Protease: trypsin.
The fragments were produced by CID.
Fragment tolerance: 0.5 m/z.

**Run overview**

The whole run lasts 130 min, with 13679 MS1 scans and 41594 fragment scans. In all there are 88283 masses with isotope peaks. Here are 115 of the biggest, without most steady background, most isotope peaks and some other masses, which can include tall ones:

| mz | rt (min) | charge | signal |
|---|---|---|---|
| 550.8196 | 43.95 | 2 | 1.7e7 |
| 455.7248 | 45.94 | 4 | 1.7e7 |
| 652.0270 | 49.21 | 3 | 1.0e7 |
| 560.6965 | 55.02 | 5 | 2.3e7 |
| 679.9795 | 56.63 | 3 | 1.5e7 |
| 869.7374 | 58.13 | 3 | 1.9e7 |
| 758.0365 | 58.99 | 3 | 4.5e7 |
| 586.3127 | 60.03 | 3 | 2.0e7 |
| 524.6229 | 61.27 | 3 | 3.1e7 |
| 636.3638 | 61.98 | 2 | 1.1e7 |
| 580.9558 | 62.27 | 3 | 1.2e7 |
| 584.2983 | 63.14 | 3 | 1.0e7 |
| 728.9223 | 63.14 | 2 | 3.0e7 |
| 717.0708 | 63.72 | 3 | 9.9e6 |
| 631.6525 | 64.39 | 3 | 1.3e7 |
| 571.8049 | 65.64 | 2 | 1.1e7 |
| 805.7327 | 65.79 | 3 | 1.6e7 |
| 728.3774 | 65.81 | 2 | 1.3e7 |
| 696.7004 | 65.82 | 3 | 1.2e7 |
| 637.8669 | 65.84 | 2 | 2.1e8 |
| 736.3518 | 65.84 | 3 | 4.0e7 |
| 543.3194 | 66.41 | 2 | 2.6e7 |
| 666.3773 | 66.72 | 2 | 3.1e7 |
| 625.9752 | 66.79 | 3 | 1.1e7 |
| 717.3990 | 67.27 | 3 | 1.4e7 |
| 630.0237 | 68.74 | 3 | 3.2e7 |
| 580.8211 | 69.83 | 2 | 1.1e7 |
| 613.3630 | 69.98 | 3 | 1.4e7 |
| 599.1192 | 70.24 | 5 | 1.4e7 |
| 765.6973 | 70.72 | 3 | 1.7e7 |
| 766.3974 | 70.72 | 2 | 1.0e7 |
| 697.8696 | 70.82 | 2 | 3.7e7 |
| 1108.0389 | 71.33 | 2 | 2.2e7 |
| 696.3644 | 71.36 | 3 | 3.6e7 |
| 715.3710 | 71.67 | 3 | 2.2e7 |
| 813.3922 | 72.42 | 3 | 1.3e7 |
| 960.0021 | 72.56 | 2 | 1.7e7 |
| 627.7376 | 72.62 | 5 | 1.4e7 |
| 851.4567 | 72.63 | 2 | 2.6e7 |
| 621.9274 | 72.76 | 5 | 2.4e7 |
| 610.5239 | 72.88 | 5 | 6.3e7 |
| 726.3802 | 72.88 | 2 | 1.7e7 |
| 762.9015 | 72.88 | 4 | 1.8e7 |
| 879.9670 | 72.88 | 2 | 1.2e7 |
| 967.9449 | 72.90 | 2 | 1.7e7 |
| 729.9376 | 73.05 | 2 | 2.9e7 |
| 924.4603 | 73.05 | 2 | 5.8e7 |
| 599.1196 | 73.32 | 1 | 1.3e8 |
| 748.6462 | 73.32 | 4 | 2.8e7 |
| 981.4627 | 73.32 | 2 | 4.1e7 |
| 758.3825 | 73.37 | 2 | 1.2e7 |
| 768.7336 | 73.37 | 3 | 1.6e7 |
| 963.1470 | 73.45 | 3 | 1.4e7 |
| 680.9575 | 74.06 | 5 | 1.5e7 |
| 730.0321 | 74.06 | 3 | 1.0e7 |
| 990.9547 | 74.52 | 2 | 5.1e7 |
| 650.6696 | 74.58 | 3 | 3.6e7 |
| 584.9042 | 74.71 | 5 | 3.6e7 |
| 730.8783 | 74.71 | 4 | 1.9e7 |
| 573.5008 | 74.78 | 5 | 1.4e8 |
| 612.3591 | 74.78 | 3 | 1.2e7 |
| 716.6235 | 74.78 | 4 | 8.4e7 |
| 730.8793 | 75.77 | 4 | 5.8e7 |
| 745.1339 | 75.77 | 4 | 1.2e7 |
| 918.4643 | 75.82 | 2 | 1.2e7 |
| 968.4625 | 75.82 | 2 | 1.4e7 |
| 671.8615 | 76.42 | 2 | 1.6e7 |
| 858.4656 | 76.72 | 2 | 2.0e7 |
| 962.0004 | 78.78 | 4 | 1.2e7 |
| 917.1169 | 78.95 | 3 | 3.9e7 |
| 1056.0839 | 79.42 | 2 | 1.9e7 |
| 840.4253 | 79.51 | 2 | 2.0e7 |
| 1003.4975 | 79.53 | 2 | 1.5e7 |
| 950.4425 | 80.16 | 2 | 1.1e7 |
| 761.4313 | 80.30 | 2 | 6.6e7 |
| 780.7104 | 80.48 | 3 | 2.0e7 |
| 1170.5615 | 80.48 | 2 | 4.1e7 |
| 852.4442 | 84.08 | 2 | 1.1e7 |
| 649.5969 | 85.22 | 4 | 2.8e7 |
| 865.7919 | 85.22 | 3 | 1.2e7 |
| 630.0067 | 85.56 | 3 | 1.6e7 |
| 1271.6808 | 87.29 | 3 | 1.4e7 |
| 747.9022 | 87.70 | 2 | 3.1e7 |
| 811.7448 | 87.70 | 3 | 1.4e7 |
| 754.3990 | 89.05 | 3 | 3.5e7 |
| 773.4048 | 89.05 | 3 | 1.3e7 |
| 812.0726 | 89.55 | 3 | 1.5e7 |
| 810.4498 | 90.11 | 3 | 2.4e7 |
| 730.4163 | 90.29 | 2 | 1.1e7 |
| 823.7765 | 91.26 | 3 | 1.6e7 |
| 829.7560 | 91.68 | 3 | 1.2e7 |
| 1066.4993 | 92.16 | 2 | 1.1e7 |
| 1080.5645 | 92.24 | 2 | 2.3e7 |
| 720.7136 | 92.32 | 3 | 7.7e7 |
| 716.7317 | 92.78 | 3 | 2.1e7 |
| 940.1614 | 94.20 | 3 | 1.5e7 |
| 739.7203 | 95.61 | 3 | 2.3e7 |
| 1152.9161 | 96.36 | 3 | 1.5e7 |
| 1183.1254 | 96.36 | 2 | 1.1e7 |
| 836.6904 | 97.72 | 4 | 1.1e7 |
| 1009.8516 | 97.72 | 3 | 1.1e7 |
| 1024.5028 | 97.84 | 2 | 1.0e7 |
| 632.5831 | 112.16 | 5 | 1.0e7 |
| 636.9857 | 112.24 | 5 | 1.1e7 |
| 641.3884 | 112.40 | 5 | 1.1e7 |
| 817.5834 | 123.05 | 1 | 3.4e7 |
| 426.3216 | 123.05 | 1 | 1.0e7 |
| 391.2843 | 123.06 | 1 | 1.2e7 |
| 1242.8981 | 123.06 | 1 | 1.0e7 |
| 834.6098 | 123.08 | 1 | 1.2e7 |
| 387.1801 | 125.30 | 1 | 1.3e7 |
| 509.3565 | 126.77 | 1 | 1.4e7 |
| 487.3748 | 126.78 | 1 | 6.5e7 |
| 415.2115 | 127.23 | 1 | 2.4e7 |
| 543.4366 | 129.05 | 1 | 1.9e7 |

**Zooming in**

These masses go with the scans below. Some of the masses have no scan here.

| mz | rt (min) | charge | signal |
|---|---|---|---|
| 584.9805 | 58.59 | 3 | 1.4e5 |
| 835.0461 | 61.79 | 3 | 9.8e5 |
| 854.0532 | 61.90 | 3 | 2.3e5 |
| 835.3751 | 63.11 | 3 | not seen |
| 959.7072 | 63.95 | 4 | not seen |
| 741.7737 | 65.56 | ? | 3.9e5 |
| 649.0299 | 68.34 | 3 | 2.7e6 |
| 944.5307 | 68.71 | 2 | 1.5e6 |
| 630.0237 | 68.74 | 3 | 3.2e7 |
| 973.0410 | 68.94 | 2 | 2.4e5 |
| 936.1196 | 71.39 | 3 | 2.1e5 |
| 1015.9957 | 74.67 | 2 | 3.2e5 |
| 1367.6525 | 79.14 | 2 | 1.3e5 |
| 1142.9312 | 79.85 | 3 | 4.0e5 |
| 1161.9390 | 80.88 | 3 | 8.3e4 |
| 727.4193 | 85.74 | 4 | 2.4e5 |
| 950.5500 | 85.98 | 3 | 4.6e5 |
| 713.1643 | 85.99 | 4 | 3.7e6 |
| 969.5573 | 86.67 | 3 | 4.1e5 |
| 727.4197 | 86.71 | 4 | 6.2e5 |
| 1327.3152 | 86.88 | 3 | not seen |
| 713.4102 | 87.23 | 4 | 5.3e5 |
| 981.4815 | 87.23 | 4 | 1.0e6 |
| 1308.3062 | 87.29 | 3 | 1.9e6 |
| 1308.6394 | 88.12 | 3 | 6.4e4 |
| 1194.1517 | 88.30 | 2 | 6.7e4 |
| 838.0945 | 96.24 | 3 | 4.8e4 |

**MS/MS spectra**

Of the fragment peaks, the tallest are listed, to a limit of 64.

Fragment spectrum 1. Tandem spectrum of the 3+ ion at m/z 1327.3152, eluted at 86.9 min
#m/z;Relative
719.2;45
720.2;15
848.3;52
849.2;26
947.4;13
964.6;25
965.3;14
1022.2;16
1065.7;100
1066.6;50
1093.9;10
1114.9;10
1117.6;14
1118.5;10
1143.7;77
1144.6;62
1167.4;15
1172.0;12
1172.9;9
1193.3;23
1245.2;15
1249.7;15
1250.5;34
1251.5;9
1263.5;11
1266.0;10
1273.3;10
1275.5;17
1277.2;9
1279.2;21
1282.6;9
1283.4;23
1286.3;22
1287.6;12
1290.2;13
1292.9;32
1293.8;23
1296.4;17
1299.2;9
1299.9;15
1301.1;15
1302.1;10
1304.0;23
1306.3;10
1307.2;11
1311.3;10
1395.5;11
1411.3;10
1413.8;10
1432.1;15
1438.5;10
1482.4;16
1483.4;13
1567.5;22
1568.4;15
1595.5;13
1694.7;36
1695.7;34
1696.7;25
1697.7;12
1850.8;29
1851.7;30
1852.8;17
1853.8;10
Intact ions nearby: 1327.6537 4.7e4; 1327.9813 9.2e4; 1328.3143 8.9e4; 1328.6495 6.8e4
Peak labels: y20++ = 1065.7 | y22++ = 1143.7 | y7 = 848.3 | y6 = 719.2 | b16 = 1694.7 | b16 isotope = 1695.7 | b18 isotope = 1851.7 | b18 = 1850.8 | y7 isotope = 849.2 | y18++ = 964.6 | b26++ = 1304.0 | y23++ = 1193.3 | b25++ = 1275.5 | b14 = 1482.4 | y19++ = 1022.2 | y6 isotope = 720.2 | y24++ = 1249.7 | b28++ = 1432.1 | y10 = 1117.6 | b14 isotope = 1483.4 | y8 = 947.4 | b15 = 1595.5 | y10 isotope = 1118.5 | y21++ = 1114.9
Best candidate: (cam)-ALC(cam)GFTEAAAQAAYLVGVSDPNSQAGQQGLVEPTQFAR (tentative)

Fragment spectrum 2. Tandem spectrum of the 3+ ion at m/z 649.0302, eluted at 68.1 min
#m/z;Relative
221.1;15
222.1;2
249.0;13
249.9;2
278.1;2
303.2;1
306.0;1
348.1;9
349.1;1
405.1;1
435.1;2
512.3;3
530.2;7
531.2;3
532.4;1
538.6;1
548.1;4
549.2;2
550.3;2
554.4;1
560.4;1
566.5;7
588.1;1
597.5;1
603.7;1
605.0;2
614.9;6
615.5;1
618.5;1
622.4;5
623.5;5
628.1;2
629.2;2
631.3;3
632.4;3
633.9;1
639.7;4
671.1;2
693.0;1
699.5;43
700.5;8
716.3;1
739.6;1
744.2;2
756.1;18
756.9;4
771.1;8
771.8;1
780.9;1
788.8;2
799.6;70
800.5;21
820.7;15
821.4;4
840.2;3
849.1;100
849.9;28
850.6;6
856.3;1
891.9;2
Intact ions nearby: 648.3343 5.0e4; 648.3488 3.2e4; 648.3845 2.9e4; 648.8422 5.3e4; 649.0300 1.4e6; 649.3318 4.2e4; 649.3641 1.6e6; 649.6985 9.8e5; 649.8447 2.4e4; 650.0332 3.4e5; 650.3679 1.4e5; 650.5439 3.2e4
Peak labels: y16++ = 849.1 | y15++ = 799.6 | y13++ = 699.5 | y14++ = 756.1 | a2 = 221.1 | b2 = 249.0 | b3 = 348.1 | b5-H2O = 530.2 | b5 = 548.1 | b5-H2O isotope = 531.2 | b5 isotope = 549.2
Best candidate: TFVSITPAEVGVLVGKD(cam)R (doubtful) / TFVSITPAEVGVLVGK(cam)DR (doubtful)
These differ only in where the modification sits.

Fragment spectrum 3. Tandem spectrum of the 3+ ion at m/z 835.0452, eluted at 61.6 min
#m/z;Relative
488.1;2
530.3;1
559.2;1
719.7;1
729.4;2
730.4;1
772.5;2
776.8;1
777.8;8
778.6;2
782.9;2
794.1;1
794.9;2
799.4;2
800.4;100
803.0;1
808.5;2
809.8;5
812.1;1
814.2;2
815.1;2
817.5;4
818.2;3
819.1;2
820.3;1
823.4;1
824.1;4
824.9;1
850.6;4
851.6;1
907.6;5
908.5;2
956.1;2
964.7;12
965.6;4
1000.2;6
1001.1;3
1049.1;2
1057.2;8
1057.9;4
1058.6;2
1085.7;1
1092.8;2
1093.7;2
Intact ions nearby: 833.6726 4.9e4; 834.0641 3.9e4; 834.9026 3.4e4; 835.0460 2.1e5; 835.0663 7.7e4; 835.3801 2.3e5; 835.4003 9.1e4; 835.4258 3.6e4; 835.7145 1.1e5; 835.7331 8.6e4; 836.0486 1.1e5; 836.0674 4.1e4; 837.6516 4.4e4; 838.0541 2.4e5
Peak labels: y16++ = 964.7 | y18++ = 1057.2 | y20+++ = 777.8 | y17++ = 1000.2 | y15++ = 907.6 | y14++ = 850.6
Best candidate: GDFANANNFDNTYGQVSEDLRR (fairly confident)

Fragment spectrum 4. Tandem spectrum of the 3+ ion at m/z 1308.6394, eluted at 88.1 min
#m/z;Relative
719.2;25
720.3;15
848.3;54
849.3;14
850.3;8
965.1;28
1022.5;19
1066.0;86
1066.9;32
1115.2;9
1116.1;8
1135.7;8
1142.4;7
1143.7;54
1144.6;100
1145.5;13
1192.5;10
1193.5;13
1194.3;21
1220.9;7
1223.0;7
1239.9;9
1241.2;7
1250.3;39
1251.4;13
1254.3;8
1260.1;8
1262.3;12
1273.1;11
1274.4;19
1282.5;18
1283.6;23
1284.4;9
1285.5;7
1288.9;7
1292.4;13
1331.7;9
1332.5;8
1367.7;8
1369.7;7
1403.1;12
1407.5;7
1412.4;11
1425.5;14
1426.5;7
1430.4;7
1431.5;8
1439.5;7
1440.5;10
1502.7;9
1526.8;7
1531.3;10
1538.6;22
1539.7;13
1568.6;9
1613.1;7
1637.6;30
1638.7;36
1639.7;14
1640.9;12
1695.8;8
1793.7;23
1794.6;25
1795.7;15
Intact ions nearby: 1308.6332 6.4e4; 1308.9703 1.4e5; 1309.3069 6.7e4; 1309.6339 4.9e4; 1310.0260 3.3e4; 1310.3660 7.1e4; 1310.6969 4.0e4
Peak labels: y20++ = 1066.0 | y22++ = 1143.7 | y7 = 848.3 | y24++ = 1250.3 | b16 or y32++ = 1637.6 | y18++ = 965.1 | y6 = 719.2 | b18 isotope = 1794.6 | b18 = 1793.7 | b15 = 1538.6 | y19++ = 1022.5 | y6 isotope = 720.3 | y7 isotope = 849.3 | b14 = 1425.5 | b15 isotope = 1539.7 | y23++ = 1193.5 | y27++ = 1403.1 | b13 = 1262.3 | y25++ = 1331.7 | y14 = 1502.7 | y13 = 1431.5 | b14 isotope = 1426.5 | b14-H2O = 1407.5
Best candidate: ALC(cam)GFTEAAAQAAYLVGVSDPNSQAGQQ(deam)GLVEPTQFAR (doubtful) / ALC(cam)GFTEAAAQAAYLVGVSDPNSQAGQ(deam)QGLVEPTQFAR (doubtful) / ALC(cam)GFTEAAAQAAYLVGVSDPNSQAGQQGLVEPTQ(deam)FAR (doubtful) / ALC(cam)GFTEAAAQAAYLVGVSDPN(deam)SQAGQQGLVEPTQFAR (doubtful)
These differ only in where the modification sits.

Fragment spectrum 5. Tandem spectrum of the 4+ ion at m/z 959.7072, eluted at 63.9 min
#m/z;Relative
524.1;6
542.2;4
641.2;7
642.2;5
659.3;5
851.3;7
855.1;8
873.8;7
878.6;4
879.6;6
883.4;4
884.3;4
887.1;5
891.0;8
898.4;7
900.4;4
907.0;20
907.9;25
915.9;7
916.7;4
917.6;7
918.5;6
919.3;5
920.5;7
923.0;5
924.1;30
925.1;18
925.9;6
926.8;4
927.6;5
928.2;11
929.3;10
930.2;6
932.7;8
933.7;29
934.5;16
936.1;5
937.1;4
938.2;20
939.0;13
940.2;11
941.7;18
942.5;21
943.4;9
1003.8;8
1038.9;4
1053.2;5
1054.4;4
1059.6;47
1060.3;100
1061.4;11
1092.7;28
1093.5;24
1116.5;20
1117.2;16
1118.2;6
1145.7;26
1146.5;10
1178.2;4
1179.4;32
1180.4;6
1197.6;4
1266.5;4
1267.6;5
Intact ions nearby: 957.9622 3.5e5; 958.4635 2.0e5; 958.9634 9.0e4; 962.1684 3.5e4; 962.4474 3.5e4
Peak labels: -
Best candidate: unidentified

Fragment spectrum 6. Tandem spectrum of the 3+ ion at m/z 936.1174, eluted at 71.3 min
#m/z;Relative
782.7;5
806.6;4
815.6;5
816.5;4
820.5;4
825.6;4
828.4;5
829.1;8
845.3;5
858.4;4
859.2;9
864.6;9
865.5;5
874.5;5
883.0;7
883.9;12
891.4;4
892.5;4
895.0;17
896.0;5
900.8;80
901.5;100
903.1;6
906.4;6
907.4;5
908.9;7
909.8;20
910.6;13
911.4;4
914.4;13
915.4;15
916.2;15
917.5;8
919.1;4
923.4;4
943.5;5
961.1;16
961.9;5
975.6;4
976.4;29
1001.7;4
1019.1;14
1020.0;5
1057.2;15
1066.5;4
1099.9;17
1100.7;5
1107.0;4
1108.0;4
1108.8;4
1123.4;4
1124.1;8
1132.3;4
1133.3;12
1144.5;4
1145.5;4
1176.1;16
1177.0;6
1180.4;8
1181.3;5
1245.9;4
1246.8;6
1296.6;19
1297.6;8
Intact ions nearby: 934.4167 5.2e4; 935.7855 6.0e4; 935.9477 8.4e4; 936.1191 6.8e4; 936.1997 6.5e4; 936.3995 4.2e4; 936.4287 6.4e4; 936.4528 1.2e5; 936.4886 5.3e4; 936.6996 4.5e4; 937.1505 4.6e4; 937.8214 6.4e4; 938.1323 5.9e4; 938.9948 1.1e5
Peak labels: -
Best candidate: no reliable match

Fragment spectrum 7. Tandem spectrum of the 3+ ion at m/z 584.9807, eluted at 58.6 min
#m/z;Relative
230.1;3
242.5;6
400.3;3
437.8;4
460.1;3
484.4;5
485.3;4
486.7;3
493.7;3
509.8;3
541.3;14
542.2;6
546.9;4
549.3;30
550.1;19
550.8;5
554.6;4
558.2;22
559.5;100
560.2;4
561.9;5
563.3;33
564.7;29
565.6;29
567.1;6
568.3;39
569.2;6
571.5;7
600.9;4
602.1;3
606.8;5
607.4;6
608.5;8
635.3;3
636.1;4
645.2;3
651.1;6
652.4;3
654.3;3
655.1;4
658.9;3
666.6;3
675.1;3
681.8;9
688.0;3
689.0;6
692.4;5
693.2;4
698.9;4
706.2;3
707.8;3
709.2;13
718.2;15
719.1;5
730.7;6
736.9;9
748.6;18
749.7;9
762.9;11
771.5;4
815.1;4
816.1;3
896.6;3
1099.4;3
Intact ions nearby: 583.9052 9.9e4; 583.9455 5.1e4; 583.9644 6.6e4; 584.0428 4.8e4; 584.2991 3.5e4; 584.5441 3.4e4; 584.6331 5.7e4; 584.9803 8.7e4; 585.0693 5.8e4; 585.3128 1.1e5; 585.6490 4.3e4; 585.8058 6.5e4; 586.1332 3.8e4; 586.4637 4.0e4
Peak labels: y13++ = 748.6 | y5 = 541.3 | y5 isotope = 542.2 | y4 = 484.4 | b10++ = 606.8 | b9 = 1099.4 | a2 = 230.1
Best candidate: (cam)-AEYEEHLGILGPVIR (tentative)

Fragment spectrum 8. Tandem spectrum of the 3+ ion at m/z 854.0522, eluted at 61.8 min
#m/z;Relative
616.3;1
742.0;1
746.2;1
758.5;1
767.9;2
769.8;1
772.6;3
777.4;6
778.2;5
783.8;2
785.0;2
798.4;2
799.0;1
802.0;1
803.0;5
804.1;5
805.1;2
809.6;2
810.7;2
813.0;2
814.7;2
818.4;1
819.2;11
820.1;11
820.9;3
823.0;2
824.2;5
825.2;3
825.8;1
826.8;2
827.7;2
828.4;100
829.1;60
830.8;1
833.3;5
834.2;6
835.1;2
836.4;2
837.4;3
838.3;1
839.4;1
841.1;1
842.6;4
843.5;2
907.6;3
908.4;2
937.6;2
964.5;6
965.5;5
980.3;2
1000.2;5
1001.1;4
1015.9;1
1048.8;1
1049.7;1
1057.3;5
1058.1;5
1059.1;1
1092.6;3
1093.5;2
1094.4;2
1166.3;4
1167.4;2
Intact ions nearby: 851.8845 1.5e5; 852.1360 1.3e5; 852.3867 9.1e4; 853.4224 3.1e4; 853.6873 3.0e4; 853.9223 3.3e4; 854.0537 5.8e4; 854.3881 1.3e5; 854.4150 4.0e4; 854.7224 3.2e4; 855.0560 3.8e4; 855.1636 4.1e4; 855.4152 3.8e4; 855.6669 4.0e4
Peak labels: y16++ = 964.5 | y17++ = 1000.2 | y20++ = 1166.3 | y15++ = 907.6 | y19++ = 1092.6
Best candidate: (cam)-GDFANANNFDNTYGQVSEDLRR (doubtful) / GD(cam)FANANNFDNTYGQVSEDLRR (doubtful)
These differ only in where the modification sits.

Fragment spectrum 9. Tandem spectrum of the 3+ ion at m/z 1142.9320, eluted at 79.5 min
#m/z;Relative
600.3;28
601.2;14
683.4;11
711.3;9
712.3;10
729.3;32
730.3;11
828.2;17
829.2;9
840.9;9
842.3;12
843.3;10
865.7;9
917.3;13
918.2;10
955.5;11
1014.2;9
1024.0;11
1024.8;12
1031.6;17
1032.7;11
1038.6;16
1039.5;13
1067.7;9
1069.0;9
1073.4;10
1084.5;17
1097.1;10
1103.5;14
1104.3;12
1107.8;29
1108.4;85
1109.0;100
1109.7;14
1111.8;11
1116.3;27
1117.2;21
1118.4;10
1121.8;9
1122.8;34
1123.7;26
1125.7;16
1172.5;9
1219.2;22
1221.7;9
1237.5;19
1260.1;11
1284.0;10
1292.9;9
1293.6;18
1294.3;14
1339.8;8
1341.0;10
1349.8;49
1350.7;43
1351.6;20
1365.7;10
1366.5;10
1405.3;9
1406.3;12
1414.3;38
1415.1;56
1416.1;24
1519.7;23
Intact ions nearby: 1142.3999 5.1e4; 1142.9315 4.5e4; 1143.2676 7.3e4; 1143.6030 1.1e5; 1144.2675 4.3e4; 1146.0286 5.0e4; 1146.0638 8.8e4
Peak labels: b25++ = 1349.8 | b26++ = 1414.3 | y6 = 729.3 | y5 = 600.3 | y9 = 1084.5 | b19++ or b10-H2O = 1031.6 | y5 isotope = 601.2 | y19++ = 1103.5 | y7 = 842.3 | y12++ = 683.4 | y8 = 955.5 | y6 isotope = 730.3 | y6-NH3 = 712.3 | y12 = 1365.7 | y6-H2O = 711.3 | b12 = 1221.7
Best candidate: YIAIASTTVETAEPEKEVEPALELLEPIDQK (fairly confident)

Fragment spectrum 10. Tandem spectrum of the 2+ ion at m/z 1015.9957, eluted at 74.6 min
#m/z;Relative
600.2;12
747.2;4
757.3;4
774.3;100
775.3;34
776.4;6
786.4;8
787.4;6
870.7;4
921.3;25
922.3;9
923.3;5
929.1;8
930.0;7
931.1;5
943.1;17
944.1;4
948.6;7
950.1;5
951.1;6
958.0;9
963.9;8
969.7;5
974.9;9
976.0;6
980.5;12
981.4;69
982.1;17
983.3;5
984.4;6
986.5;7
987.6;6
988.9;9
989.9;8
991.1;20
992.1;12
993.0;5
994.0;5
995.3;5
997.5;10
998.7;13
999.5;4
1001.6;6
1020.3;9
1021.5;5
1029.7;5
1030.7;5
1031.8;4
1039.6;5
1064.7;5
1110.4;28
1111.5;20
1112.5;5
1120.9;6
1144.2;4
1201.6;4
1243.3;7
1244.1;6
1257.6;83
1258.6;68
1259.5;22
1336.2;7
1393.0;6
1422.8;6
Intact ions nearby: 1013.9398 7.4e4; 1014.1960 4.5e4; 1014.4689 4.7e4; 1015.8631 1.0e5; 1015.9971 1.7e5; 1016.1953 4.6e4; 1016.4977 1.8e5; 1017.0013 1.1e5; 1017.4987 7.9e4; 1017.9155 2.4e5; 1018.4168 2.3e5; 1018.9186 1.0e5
Peak labels: y8 = 774.3 | b10 = 1257.6 | b10 isotope = 1258.6 | y8 isotope = 775.3 | b9 = 1110.4 | y9 = 921.3 | b9 isotope = 1111.5 | b8-NH3 = 980.5 | b8 = 997.5 | y9 isotope = 922.3 | y8-NH3 = 757.3
Best candidate: (cam)-FLLDHQGELFPSTDAQGV (doubtful)

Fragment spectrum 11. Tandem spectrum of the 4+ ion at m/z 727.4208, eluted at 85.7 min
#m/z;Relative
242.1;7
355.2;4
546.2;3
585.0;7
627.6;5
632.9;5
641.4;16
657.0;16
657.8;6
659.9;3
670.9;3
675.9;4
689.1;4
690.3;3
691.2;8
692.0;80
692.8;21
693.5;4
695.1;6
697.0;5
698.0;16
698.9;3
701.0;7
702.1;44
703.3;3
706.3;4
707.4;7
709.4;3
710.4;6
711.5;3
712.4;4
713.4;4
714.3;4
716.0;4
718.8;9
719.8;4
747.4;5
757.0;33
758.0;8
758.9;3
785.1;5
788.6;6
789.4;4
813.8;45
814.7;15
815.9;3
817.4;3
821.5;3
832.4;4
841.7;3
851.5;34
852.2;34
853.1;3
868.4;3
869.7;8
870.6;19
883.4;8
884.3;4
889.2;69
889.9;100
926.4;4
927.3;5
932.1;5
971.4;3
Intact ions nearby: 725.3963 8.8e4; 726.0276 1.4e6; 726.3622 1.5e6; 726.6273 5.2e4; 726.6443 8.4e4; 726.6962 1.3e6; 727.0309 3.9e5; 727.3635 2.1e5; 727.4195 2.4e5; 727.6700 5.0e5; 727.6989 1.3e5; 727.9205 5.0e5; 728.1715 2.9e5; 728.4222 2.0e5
Peak labels: -
Best candidate: unidentified

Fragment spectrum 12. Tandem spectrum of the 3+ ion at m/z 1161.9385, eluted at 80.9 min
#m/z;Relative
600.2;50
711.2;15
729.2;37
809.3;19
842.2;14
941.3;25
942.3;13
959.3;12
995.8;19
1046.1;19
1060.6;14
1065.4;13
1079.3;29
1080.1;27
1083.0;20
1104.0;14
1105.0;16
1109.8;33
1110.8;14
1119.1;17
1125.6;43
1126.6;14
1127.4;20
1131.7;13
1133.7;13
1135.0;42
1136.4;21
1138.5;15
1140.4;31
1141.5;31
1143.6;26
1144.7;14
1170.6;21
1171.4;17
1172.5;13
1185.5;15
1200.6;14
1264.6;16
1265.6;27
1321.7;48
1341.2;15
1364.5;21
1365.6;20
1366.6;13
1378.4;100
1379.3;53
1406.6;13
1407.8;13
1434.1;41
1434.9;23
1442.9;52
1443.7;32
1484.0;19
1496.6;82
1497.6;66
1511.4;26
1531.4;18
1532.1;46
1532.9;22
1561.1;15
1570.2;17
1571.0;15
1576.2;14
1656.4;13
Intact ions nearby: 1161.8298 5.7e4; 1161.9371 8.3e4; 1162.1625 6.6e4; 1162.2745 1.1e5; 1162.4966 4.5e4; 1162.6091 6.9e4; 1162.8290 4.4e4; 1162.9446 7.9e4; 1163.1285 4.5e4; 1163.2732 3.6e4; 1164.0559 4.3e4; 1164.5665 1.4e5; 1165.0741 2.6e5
Peak labels: b25++ = 1378.4 | b26++ = 1442.9 | y5 = 600.2 | b24++ = 1321.7 | y6 = 729.2 | b18++ = 995.8 | y27++ = 1484.0 | y29++ = 1576.2 | y19++ = 1104.0 | y7 = 842.2 | b22++ = 1200.6 | b13 = 1407.8
Best candidate: (cam)-YIAIASTTVETAEPEKEVEPALELLEPIDQK (doubtful)

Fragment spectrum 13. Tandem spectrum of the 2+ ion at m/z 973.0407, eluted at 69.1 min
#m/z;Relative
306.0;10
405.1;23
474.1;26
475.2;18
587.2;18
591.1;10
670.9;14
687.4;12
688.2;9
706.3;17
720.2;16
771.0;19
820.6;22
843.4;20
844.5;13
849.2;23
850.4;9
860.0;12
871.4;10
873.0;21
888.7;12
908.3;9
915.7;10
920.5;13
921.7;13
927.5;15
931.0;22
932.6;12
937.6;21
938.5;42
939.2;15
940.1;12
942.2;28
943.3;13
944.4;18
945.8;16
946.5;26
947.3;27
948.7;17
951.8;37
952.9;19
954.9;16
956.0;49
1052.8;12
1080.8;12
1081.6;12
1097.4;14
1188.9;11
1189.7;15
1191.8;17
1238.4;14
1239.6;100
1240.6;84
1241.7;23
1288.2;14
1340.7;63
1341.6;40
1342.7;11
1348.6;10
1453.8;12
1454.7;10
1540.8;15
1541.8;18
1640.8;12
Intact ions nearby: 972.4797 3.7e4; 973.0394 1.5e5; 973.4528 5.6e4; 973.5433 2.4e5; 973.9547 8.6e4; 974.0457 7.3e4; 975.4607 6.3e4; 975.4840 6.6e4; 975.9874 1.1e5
Peak labels: y12 = 1239.6 | y12 isotope = 1240.6 | y13 = 1340.7 | y13 isotope = 1341.6 | b4-H2O = 474.1 | b3 = 405.1 | y16++ = 820.6 | y8 = 843.4 | y15++ = 771.0 | b5-H2O = 587.2 | y4 = 475.2 | y15 isotope = 1541.8 | b6 = 706.3 | y15 = 1540.8 | y13++ = 670.9 | y8 isotope = 844.5 | y14 = 1453.8 | y6 = 687.4 | y14 isotope = 1454.7 | b2 = 306.0
Best candidate: (cam)-TFVSITPAEVGVLVGKDR (leaning)

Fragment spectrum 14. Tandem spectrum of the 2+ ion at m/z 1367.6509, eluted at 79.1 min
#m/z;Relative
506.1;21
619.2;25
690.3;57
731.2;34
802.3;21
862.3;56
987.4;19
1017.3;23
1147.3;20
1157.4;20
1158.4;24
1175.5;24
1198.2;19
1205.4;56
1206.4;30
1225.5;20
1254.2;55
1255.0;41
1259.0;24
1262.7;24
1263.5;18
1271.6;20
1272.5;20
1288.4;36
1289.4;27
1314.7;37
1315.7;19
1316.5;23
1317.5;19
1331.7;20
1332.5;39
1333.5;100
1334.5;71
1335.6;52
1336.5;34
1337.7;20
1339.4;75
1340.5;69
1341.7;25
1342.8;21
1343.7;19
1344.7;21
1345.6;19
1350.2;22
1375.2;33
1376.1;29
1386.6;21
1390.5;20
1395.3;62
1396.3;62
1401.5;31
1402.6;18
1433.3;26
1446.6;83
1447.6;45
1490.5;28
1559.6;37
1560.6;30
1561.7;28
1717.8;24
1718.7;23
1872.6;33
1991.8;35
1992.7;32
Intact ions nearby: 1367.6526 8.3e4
Peak labels: -
Best candidate: unidentified

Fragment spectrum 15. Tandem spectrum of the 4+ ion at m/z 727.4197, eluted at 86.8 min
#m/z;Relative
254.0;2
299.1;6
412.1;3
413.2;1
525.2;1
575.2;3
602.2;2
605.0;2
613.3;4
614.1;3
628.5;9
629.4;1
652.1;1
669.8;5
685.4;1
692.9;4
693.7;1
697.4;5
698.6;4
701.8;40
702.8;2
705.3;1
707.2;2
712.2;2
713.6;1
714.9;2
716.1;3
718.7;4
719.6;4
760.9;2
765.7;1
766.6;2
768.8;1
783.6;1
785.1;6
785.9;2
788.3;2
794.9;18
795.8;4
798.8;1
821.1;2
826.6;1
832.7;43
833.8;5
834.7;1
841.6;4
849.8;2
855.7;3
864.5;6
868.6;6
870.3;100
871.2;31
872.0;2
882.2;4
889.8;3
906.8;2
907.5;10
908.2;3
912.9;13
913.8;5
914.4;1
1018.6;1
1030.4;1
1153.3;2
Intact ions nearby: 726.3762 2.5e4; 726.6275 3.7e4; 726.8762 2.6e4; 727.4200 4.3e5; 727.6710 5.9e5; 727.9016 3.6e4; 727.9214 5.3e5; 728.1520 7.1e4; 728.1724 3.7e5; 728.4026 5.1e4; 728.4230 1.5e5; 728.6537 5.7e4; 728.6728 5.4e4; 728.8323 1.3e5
Peak labels: y23+++ = 870.3 | y22+++ or y15-H2O++ = 832.7 | y21+++ = 794.9 | y24+++ = 912.9 | y11++ = 628.5 | y14++ = 785.1 | b2 = 299.1 | a6 = 697.4 | y15++ = 841.6 | b3 = 412.1 | b3 isotope = 413.2
Best candidate: (cam)-LQILSLRDNDLISLPKEIGELTQLK (leaning)

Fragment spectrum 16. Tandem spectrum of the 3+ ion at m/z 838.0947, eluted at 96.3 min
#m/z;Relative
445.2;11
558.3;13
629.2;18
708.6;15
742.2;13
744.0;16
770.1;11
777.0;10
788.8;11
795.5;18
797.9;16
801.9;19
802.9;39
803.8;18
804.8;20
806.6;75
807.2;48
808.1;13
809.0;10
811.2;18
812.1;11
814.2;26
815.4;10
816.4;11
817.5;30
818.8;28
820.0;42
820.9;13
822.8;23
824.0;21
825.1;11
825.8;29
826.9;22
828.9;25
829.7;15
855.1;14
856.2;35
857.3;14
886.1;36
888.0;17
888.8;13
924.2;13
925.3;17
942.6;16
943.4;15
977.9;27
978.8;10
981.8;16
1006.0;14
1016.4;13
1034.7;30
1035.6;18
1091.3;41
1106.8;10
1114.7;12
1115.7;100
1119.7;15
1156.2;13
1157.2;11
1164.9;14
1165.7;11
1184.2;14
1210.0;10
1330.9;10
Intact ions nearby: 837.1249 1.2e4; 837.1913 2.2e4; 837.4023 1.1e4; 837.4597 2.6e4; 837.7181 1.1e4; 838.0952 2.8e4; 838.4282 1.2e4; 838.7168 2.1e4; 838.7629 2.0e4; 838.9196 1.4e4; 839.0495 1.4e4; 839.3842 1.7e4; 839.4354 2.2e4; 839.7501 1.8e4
Peak labels: b20++ = 1091.3 | b16++ = 886.1 | b8 = 856.2 | b19++ = 1034.7 | b18++ = 977.9 | y15++ = 828.9 | b5 or y6 = 629.2 | y18++ or b17++ = 942.6 | b8 isotope = 857.3 | y5 = 558.3 | y7 = 742.2 | y4 = 445.2
Best candidate: (cam)-AEHSFAGVPC(cam)GIMDQLIALLGQK (doubtful) / AEH(cam)SFAGVPC(cam)GIMDQLIALLGQK (doubtful)
These differ only in where the modification sits.

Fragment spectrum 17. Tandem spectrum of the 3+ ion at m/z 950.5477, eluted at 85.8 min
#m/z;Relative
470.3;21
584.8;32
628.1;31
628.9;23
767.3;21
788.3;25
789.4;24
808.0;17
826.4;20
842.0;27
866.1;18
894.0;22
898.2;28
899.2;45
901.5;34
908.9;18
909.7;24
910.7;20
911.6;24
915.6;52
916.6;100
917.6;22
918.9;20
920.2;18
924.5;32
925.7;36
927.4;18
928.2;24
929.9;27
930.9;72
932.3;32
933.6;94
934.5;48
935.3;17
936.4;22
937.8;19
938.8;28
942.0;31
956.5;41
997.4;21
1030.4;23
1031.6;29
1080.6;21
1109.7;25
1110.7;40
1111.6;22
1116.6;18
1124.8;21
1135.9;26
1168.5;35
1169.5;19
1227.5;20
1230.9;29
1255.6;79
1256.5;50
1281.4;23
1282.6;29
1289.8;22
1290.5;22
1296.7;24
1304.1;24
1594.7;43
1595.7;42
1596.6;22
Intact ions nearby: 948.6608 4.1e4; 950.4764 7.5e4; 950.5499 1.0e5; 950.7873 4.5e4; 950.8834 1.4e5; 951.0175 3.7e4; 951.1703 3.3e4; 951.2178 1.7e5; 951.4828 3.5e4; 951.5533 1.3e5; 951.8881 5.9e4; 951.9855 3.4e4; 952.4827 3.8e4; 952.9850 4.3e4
Peak labels: y11 = 1255.6 | y11 isotope = 1256.5 | y16++ = 899.2 | b14 = 1594.7 | b14 isotope = 1595.7 | y17++ = 956.5 | b10 = 1168.5 | y8 = 901.5 | b10++ = 584.8 | b18++ = 1031.6 | y15++ = 842.0 | y7 = 788.3 | b11 = 1281.4 | y9 = 1030.4 | b20++ = 1124.8 | b8++ = 470.3 | b10 isotope = 1169.5
Best candidate: LQILSLRDNDLISLPKEIGELTQLK (fairly confident)

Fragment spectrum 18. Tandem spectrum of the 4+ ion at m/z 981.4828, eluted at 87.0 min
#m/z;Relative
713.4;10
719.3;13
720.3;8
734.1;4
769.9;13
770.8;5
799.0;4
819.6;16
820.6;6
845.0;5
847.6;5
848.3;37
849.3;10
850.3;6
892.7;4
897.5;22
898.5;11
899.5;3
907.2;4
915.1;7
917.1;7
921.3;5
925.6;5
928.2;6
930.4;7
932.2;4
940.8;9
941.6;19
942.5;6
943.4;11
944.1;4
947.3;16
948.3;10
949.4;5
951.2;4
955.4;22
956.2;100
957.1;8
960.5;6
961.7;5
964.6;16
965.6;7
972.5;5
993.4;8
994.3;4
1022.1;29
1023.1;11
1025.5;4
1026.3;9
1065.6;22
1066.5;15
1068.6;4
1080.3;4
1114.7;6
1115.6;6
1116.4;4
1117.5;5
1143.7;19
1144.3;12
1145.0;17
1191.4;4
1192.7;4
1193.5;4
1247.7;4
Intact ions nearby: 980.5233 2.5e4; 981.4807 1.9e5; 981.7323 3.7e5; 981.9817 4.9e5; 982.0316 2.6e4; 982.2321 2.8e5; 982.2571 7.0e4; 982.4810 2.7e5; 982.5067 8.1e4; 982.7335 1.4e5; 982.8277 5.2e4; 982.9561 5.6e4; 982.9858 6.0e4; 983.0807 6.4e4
Peak labels: y7 = 848.3 | y19++ = 1022.1 | y20++ = 1065.6 | y22++ = 1143.7 | y18++ = 964.6 | y8 = 947.3 | y6 = 719.3 | y7 isotope = 849.3 | y8 isotope = 948.3 | b19++ = 940.8 | y10 = 1117.5 | b9 = 921.3 | b12 = 1191.4
Best candidate: ALC(cam)GFTEAAAQAAYLVGVSDPNSQAGQQGLVEPTQFAR (fairly confident)

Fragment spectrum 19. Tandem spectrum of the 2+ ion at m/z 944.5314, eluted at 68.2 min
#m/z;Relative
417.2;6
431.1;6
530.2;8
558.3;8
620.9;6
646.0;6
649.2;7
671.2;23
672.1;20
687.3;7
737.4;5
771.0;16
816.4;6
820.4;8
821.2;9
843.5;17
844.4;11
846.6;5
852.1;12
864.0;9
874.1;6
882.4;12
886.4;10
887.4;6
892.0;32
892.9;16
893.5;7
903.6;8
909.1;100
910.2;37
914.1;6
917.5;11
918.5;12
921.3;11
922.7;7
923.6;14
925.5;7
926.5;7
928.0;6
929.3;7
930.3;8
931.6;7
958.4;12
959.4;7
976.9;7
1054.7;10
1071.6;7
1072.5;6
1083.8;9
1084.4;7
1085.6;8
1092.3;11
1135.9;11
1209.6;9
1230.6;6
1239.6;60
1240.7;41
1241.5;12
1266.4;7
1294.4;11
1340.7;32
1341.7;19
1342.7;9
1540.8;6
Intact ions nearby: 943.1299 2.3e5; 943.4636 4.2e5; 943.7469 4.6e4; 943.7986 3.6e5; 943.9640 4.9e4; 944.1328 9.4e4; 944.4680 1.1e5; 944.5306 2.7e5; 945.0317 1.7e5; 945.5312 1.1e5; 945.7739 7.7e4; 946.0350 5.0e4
Peak labels: y12 = 1239.6 | y12 isotope = 1240.7 | y13 = 1340.7 | y13++ = 671.2 | y13 isotope = 1341.7 | y8 = 843.5 | y15++ = 771.0 | a9 = 918.5 | y8 isotope = 844.4 | y16++ = 820.4 | b5-H2O = 530.2 | y9-NH3 = 925.5 | b11-H2O = 1084.4 | y6 = 687.3 | y10 = 1071.6 | b6 = 649.2 | y15 = 1540.8 | b4-H2O = 417.2
Best candidate: TFVSITPAEVGVLVGKDR (fairly confident)

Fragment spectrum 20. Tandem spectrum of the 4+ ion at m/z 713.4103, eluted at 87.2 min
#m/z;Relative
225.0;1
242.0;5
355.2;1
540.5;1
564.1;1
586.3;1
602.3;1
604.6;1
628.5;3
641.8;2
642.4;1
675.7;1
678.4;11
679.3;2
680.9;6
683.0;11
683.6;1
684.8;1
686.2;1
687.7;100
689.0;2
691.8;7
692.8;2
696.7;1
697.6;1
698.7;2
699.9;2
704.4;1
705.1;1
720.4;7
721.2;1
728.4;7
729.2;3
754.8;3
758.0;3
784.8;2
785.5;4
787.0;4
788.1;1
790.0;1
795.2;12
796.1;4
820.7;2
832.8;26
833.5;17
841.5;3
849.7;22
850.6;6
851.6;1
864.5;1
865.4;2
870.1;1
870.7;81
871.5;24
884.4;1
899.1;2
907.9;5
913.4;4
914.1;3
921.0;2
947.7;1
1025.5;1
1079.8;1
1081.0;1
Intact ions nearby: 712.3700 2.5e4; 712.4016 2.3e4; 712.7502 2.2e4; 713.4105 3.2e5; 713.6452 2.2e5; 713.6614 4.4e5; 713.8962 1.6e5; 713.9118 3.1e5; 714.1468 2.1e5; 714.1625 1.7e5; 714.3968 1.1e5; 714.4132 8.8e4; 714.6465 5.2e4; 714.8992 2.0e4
Peak labels: y23+++ = 870.7 | y22+++ or y15-H2O++ = 832.8 | y21+++ = 795.2 | b2 = 242.0 | y24+++ = 913.4 | y11++ = 628.5 | y15++ = 841.5 | y16++ = 899.1 | b12++ = 698.7
Best candidate: LQILSLRDN(deam)DLISLPKEIGELTQLK (leaning) / LQILSLR(cit)DNDLISLPKEIGELTQLK (doubtful)
These differ only in where the modification sits.

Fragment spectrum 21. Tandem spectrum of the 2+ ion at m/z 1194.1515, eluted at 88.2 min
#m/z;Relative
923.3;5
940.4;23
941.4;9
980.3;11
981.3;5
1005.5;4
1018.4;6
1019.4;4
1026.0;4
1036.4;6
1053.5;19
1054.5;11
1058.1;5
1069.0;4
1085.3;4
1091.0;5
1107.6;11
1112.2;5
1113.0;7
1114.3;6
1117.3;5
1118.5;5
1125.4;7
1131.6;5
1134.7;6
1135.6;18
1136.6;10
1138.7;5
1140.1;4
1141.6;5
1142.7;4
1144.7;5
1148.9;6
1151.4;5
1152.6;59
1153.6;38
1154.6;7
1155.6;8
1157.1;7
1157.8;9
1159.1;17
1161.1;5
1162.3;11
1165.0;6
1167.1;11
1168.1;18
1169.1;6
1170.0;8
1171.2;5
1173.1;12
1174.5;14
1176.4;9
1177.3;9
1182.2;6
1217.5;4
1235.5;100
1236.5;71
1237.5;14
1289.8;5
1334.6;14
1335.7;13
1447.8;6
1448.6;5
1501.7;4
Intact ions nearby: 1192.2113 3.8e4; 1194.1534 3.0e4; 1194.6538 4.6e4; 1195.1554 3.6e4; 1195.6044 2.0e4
Peak labels: y11 = 1235.5 | y11 isotope = 1236.5 | b11 = 1152.6 | b11 isotope = 1153.6 | b9 = 940.4 | b10 = 1053.5 | b11-NH3 = 1135.6 | y12 = 1334.6 | y12 isotope = 1335.7 | b10 isotope = 1054.5 | y8 = 980.3 | b11-NH3 isotope = 1136.6 | b9 isotope = 941.4 | b10-NH3 = 1036.4 | y13 = 1447.8 | y13 isotope = 1448.6 | b9-NH3 = 923.3 | y8 isotope = 981.3 | y11-H2O = 1217.5
Best candidate: (cam)-GTVLLADNVIVPGTPDFLAYVR (doubtful)

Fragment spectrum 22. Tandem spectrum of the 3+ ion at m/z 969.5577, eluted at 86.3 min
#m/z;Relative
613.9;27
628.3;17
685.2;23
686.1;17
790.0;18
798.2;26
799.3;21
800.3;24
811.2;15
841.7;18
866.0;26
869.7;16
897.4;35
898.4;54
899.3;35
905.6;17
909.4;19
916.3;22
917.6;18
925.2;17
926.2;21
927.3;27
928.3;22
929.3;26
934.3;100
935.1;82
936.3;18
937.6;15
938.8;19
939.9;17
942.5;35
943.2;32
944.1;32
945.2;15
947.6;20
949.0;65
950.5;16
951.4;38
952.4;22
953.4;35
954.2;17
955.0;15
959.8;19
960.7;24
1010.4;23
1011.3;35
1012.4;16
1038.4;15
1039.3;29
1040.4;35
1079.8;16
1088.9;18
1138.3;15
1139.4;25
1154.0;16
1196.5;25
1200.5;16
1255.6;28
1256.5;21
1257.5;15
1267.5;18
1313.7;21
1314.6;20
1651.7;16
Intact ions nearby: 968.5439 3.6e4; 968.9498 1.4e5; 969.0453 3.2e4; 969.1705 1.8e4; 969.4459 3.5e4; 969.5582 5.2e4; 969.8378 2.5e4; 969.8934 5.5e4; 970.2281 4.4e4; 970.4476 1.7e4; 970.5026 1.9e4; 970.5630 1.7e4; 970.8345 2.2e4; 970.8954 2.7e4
Peak labels: -
Best candidate: unidentified

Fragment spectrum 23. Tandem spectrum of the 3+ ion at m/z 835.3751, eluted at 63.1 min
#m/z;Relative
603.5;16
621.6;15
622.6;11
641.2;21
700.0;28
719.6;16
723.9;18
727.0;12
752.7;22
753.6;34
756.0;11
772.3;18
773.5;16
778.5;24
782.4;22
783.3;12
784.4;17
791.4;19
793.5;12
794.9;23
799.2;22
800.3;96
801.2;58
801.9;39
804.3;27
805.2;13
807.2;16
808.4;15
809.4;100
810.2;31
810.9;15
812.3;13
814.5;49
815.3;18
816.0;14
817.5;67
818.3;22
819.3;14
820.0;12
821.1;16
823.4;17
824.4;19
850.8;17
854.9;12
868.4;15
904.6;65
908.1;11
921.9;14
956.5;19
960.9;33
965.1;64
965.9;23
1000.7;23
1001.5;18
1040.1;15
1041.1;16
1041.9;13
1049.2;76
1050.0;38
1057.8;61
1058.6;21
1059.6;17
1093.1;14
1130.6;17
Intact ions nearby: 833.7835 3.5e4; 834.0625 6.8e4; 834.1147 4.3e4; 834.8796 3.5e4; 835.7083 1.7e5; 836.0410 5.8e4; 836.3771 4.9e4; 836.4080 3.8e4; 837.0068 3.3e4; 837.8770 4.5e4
Peak labels: y16++ = 965.1 | y18++ = 1057.8 | b8 = 804.3 | y17++ = 1000.7 | y14++ = 850.8 | b15++ = 816.0 | y19++ = 1093.1 | b8 isotope = 805.2 | y15++ = 908.1
Best candidate: GDFANANNFDN(deam)TYGQVSEDLRR (tentative) / GDFANANN(deam)FDNTYGQVSEDLRR (doubtful) / GDFANANNFDNTYGQ(deam)VSEDLRR (doubtful)
These differ only in where the modification sits.

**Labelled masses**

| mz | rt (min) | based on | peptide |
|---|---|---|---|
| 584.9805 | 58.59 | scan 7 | (cam)-AEYEEHLGILGPVIR (only a guess) |
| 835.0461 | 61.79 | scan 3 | GDFANANNFDNTYGQVSEDLRR |
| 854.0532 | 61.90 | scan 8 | (cam)-GDFANANNFDNTYGQVSEDLRR (only a guess) |
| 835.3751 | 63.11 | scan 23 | GDFANANNFDN(deam)TYGQVSEDLRR (only a guess) |
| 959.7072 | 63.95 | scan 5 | unknown |
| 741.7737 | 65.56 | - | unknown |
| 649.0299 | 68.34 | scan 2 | TFVSITPAEVGVLVGKD(cam)R (only a guess) |
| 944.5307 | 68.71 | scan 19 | TFVSITPAEVGVLVGKDR |
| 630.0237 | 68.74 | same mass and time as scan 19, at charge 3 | TFVSITPAEVGVLVGKDR |
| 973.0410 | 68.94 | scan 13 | (cam)-TFVSITPAEVGVLVGKDR (uncertain) |
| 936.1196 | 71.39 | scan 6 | unknown |
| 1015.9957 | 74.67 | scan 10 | (cam)-FLLDHQGELFPSTDAQGV (only a guess) |
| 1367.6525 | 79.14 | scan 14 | unknown |
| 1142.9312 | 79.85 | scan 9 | YIAIASTTVETAEPEKEVEPALELLEPIDQK |
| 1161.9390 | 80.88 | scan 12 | (cam)-YIAIASTTVETAEPEKEVEPALELLEPIDQK (only a guess) |
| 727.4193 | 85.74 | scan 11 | unknown |
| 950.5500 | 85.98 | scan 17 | LQILSLRDNDLISLPKEIGELTQLK |
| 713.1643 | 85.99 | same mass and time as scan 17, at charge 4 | LQILSLRDNDLISLPKEIGELTQLK |
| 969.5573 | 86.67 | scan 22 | unknown |
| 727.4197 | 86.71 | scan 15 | (cam)-LQILSLRDNDLISLPKEIGELTQLK (uncertain) |
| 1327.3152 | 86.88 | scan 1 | (cam)-ALC(cam)GFTEAAAQAAYLVGVSDPNSQAGQQGLVEPTQFAR (only a guess) |
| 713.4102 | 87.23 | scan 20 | LQILSLRDN(deam)DLISLPKEIGELTQLK (site uncertain) |
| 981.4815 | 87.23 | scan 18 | ALC(cam)GFTEAAAQAAYLVGVSDPNSQAGQQGLVEPTQFAR |
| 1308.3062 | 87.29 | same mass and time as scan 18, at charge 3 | ALC(cam)GFTEAAAQAAYLVGVSDPNSQAGQQGLVEPTQFAR |
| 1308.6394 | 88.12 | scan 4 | ALC(cam)GFTEAAAQAAYLVGVSDPNSQAGQQ(deam)GLVEPTQFAR (only a guess) |
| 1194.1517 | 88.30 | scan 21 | (cam)-GTVLLADNVIVPGTPDFLAYVR (only a guess) |
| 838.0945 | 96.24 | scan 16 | (cam)-AEHSFAGVPC(cam)GIMDQLIALLGQK (only a guess) |